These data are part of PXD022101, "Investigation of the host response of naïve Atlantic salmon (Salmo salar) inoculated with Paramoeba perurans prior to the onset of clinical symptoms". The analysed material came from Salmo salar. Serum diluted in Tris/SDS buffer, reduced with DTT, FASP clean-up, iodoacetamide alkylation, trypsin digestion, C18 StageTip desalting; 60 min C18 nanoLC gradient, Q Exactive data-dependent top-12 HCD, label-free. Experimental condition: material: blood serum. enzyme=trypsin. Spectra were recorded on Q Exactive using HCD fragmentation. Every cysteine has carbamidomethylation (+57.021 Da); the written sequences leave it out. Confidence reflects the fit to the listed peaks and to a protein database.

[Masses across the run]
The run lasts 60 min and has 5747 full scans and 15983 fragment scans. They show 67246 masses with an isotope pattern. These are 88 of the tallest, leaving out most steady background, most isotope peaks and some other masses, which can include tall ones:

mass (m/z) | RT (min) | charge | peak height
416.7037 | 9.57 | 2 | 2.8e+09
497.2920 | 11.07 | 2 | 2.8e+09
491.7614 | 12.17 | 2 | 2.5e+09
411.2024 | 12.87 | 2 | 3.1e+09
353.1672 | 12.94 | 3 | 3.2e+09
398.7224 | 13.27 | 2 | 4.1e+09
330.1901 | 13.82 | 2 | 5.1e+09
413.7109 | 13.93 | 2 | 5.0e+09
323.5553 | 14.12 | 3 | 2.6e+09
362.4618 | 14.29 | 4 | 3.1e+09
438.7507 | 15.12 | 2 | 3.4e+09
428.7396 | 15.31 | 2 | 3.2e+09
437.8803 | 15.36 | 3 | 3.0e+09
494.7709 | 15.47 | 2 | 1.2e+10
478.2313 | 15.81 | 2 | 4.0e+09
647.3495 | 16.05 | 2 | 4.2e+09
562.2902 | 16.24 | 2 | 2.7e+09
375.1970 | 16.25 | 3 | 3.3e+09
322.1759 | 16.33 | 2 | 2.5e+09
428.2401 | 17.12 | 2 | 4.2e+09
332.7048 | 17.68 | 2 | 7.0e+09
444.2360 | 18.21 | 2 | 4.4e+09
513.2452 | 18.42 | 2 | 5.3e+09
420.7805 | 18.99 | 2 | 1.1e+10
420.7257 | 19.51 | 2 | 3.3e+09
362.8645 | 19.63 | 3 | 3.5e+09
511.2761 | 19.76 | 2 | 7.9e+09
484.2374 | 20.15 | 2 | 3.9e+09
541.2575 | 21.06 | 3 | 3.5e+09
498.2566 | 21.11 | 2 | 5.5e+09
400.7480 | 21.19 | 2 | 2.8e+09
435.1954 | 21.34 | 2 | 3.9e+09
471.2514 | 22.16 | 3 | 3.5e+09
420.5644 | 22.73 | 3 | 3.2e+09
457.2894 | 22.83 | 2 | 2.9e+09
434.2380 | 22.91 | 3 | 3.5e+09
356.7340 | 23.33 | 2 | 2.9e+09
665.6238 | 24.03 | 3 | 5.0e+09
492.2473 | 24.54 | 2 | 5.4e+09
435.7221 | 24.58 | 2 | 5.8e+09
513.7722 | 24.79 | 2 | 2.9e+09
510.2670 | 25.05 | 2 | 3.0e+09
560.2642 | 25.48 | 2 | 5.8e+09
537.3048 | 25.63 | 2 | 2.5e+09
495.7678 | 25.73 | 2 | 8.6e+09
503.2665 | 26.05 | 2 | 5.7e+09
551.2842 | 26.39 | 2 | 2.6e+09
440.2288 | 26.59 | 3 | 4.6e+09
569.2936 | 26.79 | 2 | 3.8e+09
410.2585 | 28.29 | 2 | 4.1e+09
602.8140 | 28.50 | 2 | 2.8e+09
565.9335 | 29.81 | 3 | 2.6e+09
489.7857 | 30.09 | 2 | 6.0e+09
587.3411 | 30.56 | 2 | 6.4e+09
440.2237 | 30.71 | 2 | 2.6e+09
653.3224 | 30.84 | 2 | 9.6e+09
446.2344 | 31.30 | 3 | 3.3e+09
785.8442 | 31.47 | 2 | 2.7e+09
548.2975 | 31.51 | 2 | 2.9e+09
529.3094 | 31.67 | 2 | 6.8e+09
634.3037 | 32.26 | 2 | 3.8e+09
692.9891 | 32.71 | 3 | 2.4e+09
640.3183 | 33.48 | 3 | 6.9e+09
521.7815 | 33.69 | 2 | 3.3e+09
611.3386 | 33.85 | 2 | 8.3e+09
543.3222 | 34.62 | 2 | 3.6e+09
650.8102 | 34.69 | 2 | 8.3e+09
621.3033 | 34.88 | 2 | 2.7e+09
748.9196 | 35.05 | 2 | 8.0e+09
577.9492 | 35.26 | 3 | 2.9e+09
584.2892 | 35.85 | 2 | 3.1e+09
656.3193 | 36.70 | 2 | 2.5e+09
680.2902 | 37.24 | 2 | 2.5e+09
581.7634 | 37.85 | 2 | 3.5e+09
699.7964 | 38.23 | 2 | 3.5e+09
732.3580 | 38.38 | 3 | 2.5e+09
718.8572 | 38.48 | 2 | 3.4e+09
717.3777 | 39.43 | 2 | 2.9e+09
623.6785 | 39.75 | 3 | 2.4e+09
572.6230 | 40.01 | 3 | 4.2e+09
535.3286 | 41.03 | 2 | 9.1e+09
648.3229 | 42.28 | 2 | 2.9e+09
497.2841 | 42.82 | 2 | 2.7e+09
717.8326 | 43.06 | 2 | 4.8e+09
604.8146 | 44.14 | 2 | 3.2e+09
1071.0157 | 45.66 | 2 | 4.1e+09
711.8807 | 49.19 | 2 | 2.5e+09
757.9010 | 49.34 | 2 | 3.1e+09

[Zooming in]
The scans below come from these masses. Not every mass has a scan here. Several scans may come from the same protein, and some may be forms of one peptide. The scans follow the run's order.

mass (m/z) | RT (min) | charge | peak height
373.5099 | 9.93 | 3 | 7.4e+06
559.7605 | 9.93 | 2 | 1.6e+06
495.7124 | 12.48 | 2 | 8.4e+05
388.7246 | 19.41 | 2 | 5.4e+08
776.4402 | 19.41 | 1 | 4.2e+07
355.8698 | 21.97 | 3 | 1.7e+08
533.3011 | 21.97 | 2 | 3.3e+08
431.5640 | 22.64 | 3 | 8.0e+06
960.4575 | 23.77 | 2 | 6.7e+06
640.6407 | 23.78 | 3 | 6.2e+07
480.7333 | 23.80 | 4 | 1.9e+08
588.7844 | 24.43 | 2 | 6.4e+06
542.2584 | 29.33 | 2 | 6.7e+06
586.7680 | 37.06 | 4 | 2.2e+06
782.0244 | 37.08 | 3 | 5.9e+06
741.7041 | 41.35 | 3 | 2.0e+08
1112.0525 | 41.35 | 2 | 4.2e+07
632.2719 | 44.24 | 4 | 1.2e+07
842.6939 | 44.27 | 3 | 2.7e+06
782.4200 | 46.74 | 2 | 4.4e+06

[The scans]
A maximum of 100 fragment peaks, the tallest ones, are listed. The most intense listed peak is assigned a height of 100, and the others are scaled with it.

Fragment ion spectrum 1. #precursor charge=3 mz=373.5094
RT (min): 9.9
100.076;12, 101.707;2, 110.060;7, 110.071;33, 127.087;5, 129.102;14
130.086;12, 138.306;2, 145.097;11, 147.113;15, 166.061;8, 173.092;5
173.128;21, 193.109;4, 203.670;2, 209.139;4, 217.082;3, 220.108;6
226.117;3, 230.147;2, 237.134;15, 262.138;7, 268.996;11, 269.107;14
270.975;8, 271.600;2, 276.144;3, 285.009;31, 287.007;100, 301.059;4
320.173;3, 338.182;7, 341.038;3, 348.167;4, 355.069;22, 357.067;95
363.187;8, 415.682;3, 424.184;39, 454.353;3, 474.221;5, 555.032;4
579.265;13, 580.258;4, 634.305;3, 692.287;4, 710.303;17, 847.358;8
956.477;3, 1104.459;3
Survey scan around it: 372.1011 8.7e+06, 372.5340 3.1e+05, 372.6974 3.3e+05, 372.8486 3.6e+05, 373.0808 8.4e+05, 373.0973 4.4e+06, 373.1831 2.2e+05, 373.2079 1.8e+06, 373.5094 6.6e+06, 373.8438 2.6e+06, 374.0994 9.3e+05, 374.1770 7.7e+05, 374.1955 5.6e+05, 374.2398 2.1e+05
Labelled peaks: 147.113 is y1; 262.138 is y2; 363.187 is y3; 579.265 is y5; 710.303 is y6; 847.358 is y7; 424.184 is y7++; 173.092 is b2; 129.102 is y1-H2O; 130.086 is y1-NH3; 474.221 is y4-H2O; 692.287 is y6-H2O; 145.097 is a2; 320.173 is internal-TVH-H2O; 338.182 is internal-TVH; 110.071 is Imm-H
Putative peptide: ATVHMSETDK
Confidence: near certain, 99%
Next best: none close
Source protein: Kininogen (LOC106584303, A0A1S3PBB7)

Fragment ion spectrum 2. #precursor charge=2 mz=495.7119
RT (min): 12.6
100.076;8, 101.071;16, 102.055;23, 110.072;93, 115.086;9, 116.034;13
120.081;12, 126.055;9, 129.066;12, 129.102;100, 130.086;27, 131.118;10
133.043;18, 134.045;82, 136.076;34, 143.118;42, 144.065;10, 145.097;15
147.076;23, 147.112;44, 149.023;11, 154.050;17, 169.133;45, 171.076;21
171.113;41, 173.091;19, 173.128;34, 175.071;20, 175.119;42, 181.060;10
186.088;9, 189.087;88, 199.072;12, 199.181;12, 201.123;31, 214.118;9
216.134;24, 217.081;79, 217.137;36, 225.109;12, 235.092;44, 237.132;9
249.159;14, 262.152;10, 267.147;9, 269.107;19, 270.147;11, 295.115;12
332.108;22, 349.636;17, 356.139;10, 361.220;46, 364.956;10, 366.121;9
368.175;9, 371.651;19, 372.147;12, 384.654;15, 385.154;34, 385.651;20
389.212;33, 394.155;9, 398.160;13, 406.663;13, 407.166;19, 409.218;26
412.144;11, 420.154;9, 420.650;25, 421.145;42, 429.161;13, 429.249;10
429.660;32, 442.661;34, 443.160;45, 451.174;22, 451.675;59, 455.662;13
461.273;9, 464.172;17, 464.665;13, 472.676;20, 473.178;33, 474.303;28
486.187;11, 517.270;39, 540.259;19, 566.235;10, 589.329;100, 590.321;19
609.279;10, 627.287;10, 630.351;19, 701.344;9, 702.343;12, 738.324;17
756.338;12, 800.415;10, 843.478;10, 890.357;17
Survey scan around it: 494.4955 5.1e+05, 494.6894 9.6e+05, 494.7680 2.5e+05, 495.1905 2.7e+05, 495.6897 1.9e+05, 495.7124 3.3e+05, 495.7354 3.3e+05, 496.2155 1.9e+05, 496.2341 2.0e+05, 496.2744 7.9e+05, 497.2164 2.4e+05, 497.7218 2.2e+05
Compared with scan 1, the neutral mass is about 128.10 Da lighter. Recurring here: that scan's b2. Shifted by that mass: that scan's y2 to 134.045 (y1 here), y3 to 235.092 (y2 here).
Labelled peaks: 134.045 is y1; 235.092 is y2; 173.091 is b2; 409.218 is b4; 540.259 is b5; 627.287 is b6; 756.338 is b7; 116.034 is y1-H2O; 217.081 is y2-H2O; 609.279 is b6-H2O; 738.324 is b7-H2O; 145.097 is a2; 102.055 is Imm-E; 110.072 is Imm-H
Putative peptide: ATVHMSETD
Confidence: near certain, 99%
Next best: none close
Source protein: Kininogen (LOC106584303, A0A1S3PBB7)

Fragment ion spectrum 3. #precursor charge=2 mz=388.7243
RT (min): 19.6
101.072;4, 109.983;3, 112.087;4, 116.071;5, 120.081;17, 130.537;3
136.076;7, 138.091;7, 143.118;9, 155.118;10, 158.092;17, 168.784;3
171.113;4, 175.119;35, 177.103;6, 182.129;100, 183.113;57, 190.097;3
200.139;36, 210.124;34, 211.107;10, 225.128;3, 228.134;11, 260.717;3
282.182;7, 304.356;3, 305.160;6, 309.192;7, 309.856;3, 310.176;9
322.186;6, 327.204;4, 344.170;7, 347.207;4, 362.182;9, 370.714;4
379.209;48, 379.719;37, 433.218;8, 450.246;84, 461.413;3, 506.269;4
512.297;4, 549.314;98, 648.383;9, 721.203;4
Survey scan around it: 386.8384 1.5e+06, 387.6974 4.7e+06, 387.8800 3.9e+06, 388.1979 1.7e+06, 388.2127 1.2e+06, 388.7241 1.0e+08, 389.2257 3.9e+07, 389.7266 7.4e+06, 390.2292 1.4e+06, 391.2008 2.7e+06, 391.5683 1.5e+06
Labelled peaks: 175.119 is y1; 322.186 is y2; 379.209 is y3; 450.246 is y4; 549.314 is y5; 648.383 is y6; 228.134 is b2; 327.204 is b3; 158.092 is y1-NH3; 305.160 is y2-NH3; 362.182 is y3-NH3; 433.218 is y4-NH3; 210.124 is b2-H2O; 211.107 is b2-NH3; 309.192 is b3-H2O; 310.176 is b3-NH3; 101.072 is a1; 200.139 is a2; 379.719 is p-H2O++; 143.118 is internal-VA-CO; 171.113 is internal-VA; 112.087 is Imm-R-NH3; 120.081 is Imm-F
Putative peptide: QVVAGFR
Confidence: near certain, 99%
Next best: none close
Source protein: Kininogen (LOC106584303, A0A1S3PBB7)

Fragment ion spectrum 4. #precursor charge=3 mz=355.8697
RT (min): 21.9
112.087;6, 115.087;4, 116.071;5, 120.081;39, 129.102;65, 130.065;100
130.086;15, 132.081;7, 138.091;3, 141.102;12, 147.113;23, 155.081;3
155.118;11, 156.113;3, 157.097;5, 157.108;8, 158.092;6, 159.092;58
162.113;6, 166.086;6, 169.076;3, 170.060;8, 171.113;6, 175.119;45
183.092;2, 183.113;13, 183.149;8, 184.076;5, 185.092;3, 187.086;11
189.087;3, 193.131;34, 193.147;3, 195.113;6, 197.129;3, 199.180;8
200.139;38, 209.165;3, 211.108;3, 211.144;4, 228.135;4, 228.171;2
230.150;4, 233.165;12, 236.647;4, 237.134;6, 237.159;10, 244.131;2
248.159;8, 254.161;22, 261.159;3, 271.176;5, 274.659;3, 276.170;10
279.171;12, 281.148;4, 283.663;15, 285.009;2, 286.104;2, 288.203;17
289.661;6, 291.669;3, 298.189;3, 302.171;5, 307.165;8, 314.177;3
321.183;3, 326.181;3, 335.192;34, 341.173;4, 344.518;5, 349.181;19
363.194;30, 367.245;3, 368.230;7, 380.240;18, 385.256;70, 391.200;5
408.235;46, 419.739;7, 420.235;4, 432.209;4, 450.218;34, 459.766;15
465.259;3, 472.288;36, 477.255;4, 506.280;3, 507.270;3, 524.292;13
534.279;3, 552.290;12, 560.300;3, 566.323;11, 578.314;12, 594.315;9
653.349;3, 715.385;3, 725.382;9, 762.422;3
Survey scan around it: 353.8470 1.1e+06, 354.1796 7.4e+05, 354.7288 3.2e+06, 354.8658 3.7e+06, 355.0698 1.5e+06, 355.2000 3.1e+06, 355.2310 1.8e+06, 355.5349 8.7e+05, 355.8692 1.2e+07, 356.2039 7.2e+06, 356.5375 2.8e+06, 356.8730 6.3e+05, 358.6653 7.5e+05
Labelled peaks: 175.119 is y1; 288.203 is y2; 385.256 is y3; 193.131 is y3++; 472.288 is y4; 236.647 is y4++; 715.385 is y6; 254.161 is b2; 408.235 is b4; 594.315 is b5; 341.173 is b6++; 157.108 is y1-H2O; 158.092 is y1-NH3; 271.176 is y2-NH3; 367.245 is y3-H2O; 368.230 is y3-NH3; 228.135 is y4-NH3++; 237.134 is b2-NH3; 380.240 is a4; 566.323 is a5; 112.087 is Imm-R-NH3; 159.092 is Imm-W
Putative peptide: RPPGWSPLR
Confidence: near certain, 99%
Next best: none close
Source protein: Kininogen (LOC106584303, A0A1S3PBB7)

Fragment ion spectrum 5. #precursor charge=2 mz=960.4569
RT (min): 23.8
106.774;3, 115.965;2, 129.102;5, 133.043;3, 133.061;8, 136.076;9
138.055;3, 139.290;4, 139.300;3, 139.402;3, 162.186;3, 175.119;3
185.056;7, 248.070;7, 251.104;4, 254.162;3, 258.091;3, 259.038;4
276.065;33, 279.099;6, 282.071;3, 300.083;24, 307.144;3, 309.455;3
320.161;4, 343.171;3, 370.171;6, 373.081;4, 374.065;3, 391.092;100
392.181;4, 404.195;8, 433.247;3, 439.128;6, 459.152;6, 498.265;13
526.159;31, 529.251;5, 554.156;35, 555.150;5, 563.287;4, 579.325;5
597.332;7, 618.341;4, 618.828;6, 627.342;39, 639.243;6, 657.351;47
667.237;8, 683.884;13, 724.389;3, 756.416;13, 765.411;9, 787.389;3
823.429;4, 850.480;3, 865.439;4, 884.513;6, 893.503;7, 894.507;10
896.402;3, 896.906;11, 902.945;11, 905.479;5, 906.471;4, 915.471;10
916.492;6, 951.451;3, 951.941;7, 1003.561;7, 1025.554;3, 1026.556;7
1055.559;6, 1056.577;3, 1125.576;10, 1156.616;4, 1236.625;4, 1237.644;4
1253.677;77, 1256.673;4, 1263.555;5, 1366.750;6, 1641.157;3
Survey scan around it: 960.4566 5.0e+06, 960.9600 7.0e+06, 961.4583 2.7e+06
Labelled peaks: 307.144 is y2; 404.195 is y3; 657.351 is y5; 756.416 is y6; 884.513 is y7; 1156.616 is y10; 1253.677 is y11; 627.342 is y11++; 1366.750 is y12; 683.884 is y12++; 765.411 is y13++; 902.945 is y15++; 276.065 is b2; 391.092 is b3; 554.156 is b4; 667.237 is b5; 1263.555 is b11; 129.102 is y1-H2O; 618.341 is y11-H2O++; 618.828 is y11-NH3++; 373.081 is b3-H2O; 248.070 is a2; 526.159 is a4; 639.243 is a5; 951.451 is p-H2O++; 951.941 is p-NH3++; 251.104 is internal-DY-CO; 254.162 is internal-PR; 258.091 is internal-PC; 279.099 is internal-DY; 370.171 is internal-PTGN; 392.181 is internal-DYL; 439.128 is internal-CDY; 498.265 is internal-PTGNK; 597.332 is internal-PTGNKV; 133.043 is Imm-C(cam); 136.076 is Imm-Y
Putative peptide: DCDYLPTGNKVPRPCK
Confidence: near certain, 99%
Next best: none close
Source protein: Kininogen (LOC106584303, A0A1S3PBB7)

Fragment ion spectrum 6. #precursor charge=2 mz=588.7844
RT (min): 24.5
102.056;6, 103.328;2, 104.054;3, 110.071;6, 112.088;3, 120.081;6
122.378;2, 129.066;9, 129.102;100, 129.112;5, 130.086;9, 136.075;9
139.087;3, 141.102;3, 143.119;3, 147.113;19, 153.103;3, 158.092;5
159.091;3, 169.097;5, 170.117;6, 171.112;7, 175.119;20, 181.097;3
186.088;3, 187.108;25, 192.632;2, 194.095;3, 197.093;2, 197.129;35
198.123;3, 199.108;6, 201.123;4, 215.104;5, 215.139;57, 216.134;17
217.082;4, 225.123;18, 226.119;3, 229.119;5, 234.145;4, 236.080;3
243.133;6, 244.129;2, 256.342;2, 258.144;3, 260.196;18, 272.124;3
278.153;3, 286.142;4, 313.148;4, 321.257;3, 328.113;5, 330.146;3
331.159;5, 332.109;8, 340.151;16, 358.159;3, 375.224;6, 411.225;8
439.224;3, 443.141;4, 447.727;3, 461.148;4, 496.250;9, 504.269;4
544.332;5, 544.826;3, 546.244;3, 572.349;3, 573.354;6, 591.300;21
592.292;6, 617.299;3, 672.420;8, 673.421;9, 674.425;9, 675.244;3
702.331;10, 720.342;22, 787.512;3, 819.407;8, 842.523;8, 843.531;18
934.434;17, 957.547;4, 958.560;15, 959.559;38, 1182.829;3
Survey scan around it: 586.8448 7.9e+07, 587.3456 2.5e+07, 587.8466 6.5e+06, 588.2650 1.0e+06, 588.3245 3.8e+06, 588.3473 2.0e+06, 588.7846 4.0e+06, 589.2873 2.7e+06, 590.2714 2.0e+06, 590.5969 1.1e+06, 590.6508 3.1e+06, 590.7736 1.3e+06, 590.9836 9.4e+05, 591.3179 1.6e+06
Labelled peaks: 147.113 is y1; 260.196 is y2; 375.224 is y3; 504.269 is y4; 591.300 is y5; 720.342 is y6; 819.407 is y7; 934.434 is y8; 243.133 is b2; 358.159 is b3; 129.102 is y1-H2O; 130.086 is y1-NH3; 702.331 is y6-H2O; 225.123 is b2-H2O; 340.151 is b3-H2O; 439.224 is b4-H2O; 102.056 is a1; 215.139 is a2; 332.109 is internal-SED; 461.148 is internal-ESED
Putative peptide: EIDVESEDLK
Confidence: near certain, 99%
Next best: none close
Source protein: Kininogen (LOC106584303, A0A1S3PBB7)

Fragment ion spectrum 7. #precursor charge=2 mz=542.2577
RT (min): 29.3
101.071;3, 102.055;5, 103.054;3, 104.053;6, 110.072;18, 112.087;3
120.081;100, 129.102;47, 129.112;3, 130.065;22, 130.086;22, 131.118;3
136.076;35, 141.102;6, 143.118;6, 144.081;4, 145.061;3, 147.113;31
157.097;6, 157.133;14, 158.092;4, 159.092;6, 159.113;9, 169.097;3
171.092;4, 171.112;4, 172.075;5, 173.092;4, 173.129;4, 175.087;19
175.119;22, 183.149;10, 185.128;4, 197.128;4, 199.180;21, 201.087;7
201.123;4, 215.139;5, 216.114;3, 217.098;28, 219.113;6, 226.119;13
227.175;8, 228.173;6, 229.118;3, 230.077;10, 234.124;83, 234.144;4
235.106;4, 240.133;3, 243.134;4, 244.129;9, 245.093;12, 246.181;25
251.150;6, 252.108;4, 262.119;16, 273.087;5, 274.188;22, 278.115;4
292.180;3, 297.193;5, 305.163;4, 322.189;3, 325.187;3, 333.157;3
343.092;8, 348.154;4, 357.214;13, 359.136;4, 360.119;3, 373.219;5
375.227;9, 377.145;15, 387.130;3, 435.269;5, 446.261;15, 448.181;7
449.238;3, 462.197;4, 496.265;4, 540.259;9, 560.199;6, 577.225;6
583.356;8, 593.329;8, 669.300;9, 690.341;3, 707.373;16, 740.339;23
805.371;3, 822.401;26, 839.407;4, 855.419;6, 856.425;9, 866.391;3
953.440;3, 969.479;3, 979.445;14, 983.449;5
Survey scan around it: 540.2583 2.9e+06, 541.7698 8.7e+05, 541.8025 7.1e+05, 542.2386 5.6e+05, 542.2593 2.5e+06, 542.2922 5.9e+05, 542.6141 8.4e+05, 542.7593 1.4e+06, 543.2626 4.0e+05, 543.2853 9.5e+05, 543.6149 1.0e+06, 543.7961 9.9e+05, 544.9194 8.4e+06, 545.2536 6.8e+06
Labelled peaks: 147.113 is y1; 246.181 is y2; 375.227 is y3; 446.261 is y4; 593.329 is y5; 707.373 is y6; 822.401 is y7; 262.119 is b2; 377.145 is b3; 129.102 is y1-H2O; 130.086 is y1-NH3; 357.214 is y3-H2O; 690.341 is y6-NH3; 805.371 is y7-NH3; 245.093 is b2-NH3; 359.136 is b3-H2O; 360.119 is b3-NH3; 234.124 is a2; 333.157 is internal-NFA; 348.154 is internal-FAE; 448.181 is internal-N[Deamidated]NFA; 462.197 is internal-NFAE; 102.055 is Imm-E; 120.081 is Imm-F
Putative peptide: NFN[Deamidated]NFAEVK
Confidence: near certain, 99%
Next best: none close
Source protein: Kininogen (LOC106584303, A0A1S3PBB7)

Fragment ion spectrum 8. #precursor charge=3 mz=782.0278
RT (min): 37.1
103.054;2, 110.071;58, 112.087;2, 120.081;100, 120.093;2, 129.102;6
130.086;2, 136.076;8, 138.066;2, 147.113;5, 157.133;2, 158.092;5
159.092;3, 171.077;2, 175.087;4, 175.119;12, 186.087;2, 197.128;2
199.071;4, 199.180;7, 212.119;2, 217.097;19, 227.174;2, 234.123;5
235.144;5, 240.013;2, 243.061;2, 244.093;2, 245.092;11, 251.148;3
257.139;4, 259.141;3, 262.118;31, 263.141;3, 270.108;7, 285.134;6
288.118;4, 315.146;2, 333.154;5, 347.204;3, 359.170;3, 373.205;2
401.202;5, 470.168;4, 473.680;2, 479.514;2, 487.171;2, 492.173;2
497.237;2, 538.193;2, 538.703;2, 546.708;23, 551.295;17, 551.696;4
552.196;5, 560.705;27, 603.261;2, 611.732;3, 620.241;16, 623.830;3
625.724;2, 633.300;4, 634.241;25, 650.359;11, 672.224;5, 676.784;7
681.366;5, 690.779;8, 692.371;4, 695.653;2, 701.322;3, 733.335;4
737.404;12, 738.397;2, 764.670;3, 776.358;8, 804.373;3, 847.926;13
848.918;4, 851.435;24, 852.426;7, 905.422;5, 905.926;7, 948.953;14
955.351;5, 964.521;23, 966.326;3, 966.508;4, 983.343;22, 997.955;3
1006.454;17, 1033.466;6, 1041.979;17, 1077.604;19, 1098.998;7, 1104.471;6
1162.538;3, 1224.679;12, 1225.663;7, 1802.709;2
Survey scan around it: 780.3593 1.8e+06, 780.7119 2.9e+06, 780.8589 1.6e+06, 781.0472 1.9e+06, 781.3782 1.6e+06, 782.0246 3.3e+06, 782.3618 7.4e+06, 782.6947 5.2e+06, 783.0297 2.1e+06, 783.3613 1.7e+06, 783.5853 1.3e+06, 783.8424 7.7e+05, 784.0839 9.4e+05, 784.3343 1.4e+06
Labelled peaks: 175.119 is y1; 347.204 is y3; 551.295 is y5; 650.359 is y6; 737.404 is y7; 851.435 is y8; 964.521 is y9; 1077.604 is y10; 1224.679 is y11; 681.366 is y12++; 905.422 is y16++; 948.953 is y17++; 1006.454 is y18++; 1041.979 is y19++; 1098.998 is y20++; 262.118 is b2; 333.154 is b3; 672.224 is b6; 983.343 is b9; 492.173 is b9++; 560.705 is b10++; 634.241 is b11++; 690.779 is b12++; 158.092 is y1-NH3; 259.141 is y2-NH3; 997.955 is y18-NH3++; 1033.466 is y19-NH3++; 245.092 is b2-NH3; 315.146 is b3-H2O; 966.326 is b9-NH3; 551.696 is b10-H2O++; 552.196 is b10-NH3++; 625.724 is b11-NH3++; 234.123 is a2; 955.351 is a9; 776.358 is p-NH3+++; 186.087 is internal-NA; 199.180 is internal-IL-CO; 227.174 is internal-IL; 257.139 is internal-HF-CO; 285.134 is internal-HF; 110.071 is Imm-H; 112.087 is Imm-R-NH3; 120.081 is Imm-F; 905.926 is y16++ iso1
Putative peptide: FNADSDSSHHFILNSVGFATR plus a sodium ion in place of a proton (+21.982 Da), site not determined
Confidence: very likely, 90%
Next best: none close
Source protein: Kininogen (LOC106584303, A0A1S3PBB7)

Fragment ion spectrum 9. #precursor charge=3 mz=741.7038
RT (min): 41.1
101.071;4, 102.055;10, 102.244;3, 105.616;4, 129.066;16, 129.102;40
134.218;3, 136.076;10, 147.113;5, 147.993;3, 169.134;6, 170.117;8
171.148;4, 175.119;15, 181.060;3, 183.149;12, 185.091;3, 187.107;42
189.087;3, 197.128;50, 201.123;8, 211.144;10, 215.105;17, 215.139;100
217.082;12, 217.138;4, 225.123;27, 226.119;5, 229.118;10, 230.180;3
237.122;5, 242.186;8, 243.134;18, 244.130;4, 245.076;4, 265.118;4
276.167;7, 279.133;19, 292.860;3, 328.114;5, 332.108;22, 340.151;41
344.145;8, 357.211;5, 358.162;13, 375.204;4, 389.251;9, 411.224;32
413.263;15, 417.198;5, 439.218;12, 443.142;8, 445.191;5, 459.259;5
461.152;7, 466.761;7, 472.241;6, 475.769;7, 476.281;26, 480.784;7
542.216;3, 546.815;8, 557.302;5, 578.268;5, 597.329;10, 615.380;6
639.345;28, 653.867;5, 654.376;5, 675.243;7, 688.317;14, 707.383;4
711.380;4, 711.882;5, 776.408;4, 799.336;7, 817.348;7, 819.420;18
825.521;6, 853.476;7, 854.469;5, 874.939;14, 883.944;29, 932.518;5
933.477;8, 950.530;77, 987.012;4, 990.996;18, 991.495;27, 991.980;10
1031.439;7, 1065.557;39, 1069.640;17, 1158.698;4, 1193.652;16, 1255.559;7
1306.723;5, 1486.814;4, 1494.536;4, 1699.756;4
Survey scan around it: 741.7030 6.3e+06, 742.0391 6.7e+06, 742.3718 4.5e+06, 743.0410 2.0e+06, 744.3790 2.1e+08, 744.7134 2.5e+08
Compared with scan 6, the neutral mass is about 1046.54 Da heavier. The peaks in common include scan 6's b2 and b3. Shifted by that mass: that scan's y1 to 1193.652 (y10 here).
Labelled peaks: 175.119 is y1; 276.167 is y2; 389.251 is y3; 476.281 is y4; 639.345 is y5; 853.476 is y7; 950.530 is y8; 475.769 is y8++; 1065.557 is y9; 1193.652 is y10; 597.329 is y10++; 653.867 is y11++; 711.380 is y12++; 819.420 is y14++; 883.944 is y15++; 933.477 is y16++; 990.996 is y17++; 243.134 is b2; 358.162 is b3; 459.259 is y4-NH3; 932.518 is y8-H2O; 466.761 is y8-H2O++; 874.939 is y15-H2O++; 225.123 is b2-H2O; 340.151 is b3-H2O; 439.218 is b4-H2O; 1255.559 is b11-H2O; 102.055 is a1; 215.139 is a2; 183.149 is internal-PL-CO; 189.087 is internal-ES-CO; 201.123 is internal-SI; 211.144 is internal-PL; 217.082 is internal-ES; 229.118 is internal-ID; 237.122 is internal-TY-CO; 242.186 is internal-LK; 244.130 is internal-KD; 245.076 is internal-ED; 265.118 is internal-TY; 332.108 is internal-SED; 344.145 is internal-DVE; 357.211 is internal-DLK; 445.191 is internal-VESE; 461.152 is internal-ESED; 472.241 is internal-DLKD; 136.076 is Imm-Y; 711.882 is y12++ iso1; 991.495 is y17++ iso1
Putative peptide: EIDVESEDLKDPLTYSITR
Confidence: near certain, 99%
Next best: none close
Source protein: Kininogen (LOC106584303, A0A1S3PBB7)

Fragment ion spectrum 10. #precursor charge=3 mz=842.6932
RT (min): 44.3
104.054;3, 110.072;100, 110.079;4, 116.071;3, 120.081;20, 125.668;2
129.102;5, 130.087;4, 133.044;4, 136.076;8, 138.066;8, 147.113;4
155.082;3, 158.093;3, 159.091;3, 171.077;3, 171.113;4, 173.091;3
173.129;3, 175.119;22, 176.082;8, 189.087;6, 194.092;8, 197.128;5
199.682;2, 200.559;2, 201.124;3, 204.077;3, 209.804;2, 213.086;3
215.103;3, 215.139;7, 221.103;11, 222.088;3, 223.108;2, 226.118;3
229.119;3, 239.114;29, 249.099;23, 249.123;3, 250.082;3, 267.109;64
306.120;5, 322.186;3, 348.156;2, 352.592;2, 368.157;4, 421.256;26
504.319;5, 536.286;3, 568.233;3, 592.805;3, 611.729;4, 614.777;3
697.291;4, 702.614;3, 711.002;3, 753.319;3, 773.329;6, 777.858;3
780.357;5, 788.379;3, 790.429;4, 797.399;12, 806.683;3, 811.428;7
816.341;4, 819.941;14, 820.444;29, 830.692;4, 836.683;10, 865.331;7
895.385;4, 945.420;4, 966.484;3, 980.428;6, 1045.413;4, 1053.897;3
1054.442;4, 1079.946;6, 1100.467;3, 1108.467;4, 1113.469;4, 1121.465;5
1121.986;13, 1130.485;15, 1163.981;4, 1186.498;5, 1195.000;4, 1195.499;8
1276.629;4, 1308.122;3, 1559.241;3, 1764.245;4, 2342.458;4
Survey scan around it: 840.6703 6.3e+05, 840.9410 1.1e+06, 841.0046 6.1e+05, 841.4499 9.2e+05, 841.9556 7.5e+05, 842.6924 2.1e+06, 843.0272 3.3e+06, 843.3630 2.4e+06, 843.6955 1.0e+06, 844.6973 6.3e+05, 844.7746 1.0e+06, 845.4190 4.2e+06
Labelled peaks: 175.119 is y1; 322.186 is y2; 421.256 is y3; 536.286 is y4; 797.399 is y6; 773.329 is y13++; 1079.946 is y19++; 1130.485 is y20++; 1195.000 is y21++; 267.109 is b2; 368.157 is b3; 568.233 is b5; 753.319 is b7; 865.331 is b16++; 158.093 is y1-NH3; 780.357 is y6-NH3; 1121.465 is y20-H2O++; 1121.986 is y20-NH3++; 1186.498 is y21-NH3++; 249.099 is b2-H2O; 239.114 is a2; 836.683 is p-H2O+++; 155.082 is internal-PG; 173.091 is internal-TA; 201.124 is internal-VE-CO; 215.103 is internal-DV; 226.118 is internal-APG; 229.119 is internal-VE; 110.072 is Imm-H; 120.081 is Imm-F; 133.044 is Imm-C(cam); 1195.499 is y21++ iso1
Putative peptide: HETAEANVECAPGPLDNFDVFR, carrying a calcium ion in place of two protons (+37.947 Da) at an undetermined site
Confidence: very likely, 90%
Next best: none close
Source protein: Kininogen (LOC106584303, A0A1S3PBB7)

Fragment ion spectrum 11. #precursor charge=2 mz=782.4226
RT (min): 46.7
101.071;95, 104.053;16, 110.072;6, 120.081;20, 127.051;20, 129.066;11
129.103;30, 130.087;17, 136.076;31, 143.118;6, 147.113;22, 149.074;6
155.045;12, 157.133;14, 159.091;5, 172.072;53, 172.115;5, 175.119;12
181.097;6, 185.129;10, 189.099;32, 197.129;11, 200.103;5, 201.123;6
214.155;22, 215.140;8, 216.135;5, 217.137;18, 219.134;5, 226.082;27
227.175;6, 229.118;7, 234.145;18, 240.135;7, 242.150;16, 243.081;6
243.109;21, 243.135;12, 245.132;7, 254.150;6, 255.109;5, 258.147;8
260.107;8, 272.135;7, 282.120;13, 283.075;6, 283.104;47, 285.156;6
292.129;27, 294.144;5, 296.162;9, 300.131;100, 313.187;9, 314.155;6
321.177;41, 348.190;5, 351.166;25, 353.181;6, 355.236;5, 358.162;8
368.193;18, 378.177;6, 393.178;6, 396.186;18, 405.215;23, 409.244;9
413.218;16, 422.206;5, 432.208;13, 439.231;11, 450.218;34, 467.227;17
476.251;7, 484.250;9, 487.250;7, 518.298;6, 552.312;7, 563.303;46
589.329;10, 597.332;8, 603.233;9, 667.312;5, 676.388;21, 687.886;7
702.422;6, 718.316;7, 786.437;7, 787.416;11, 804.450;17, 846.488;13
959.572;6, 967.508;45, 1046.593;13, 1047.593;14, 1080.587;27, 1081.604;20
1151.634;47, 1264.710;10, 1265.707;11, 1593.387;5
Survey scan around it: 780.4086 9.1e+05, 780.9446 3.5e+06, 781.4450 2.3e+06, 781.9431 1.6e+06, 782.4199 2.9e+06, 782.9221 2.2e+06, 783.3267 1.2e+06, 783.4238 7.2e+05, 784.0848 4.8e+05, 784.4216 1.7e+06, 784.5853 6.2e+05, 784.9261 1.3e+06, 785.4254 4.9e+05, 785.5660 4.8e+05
Labelled peaks: 147.113 is y1; 234.145 is y2; 321.177 is y3; 450.218 is y4; 563.303 is y5; 676.388 is y6; 804.450 is y7; 967.508 is y8; 1080.587 is y9; 1151.634 is y10; 1264.710 is y11; 172.072 is b2; 300.131 is b3; 413.218 is b4; 484.250 is b5; 597.332 is b6; 129.103 is y1-H2O; 130.087 is y1-NH3; 216.135 is y2-H2O; 432.208 is y4-H2O; 786.437 is y7-H2O; 787.416 is y7-NH3; 687.886 is y12-H2O++; 155.045 is b2-NH3; 282.120 is b3-H2O; 283.104 is b3-NH3; 396.186 is b4-NH3; 467.227 is b5-NH3; 272.135 is a3; 157.133 is internal-LA-CO; 185.129 is internal-LA; 214.155 is internal-QL-CO; 215.140 is internal-LE-CO; 227.175 is internal-IL; 242.150 is internal-QL; 243.109 is internal-NQ; 243.135 is internal-LE; 292.129 is internal-YQ; 313.187 is internal-QLA; 348.190 is internal-ALY; 355.236 is internal-QIL; 405.215 is internal-LYQ; 476.251 is internal-ALYQ; 518.298 is internal-LYQI; 101.071 is Imm-Q; 136.076 is Imm-Y; 1265.707 is y11 iso1
Putative peptide: GNQLALYQILESSK
Confidence: near certain, 99%
Next best: none close
Source protein: Kininogen (LOC106584303, A0A1S3PBB7)

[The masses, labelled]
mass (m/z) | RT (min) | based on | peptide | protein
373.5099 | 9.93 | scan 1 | ATVHMSETDK | LOC106584303
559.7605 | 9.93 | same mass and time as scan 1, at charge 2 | ATVHMSETDK | LOC106584303
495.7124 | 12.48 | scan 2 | ATVHMSETD | LOC106584303
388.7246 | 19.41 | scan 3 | QVVAGFR | LOC106584303
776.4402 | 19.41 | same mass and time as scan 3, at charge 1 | QVVAGFR | LOC106584303
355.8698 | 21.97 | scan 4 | RPPGWSPLR | LOC106584303
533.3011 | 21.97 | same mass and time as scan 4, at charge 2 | RPPGWSPLR | LOC106584303
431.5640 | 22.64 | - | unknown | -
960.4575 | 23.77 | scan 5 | DCDYLPTGNKVPRPCK | LOC106584303
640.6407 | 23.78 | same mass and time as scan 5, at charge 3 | DCDYLPTGNKVPRPCK | LOC106584303
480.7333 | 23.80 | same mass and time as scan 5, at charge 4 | DCDYLPTGNKVPRPCK | LOC106584303
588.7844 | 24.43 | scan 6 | EIDVESEDLK | LOC106584303
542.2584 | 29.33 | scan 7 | NFN[Deamidated]NFAEVK | LOC106584303
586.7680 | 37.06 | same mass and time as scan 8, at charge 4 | FNADSDSSHHFILNSVGFATR and a sodium ion in place of a proton (+21.982 Da), position not fixed by the fragments | LOC106584303
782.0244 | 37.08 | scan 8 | FNADSDSSHHFILNSVGFATR plus a sodium ion in place of a proton (+21.982 Da), site not determined | LOC106584303
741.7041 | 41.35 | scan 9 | EIDVESEDLKDPLTYSITR | LOC106584303
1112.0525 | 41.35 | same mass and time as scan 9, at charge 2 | EIDVESEDLKDPLTYSITR | LOC106584303
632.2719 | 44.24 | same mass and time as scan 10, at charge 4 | HETAEANVECAPGPLDNFDVFR and a calcium ion in place of two protons (+37.947 Da), position not fixed by the fragments | LOC106584303
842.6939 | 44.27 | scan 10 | HETAEANVECAPGPLDNFDVFR, carrying a calcium ion in place of two protons (+37.947 Da) at an undetermined site | LOC106584303
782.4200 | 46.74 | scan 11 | GNQLALYQILESSK | LOC106584303

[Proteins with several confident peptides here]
- Scans 1, 2, 3, 4, 5, 6, 7, 8, 9, 10 and 11: 11 peptides of Kininogen (LOC106584303, A0A1S3PBB7). These scans cover residues 58-71, 101-126, 153-199, 245-266 and 268-285 of its 375 residues.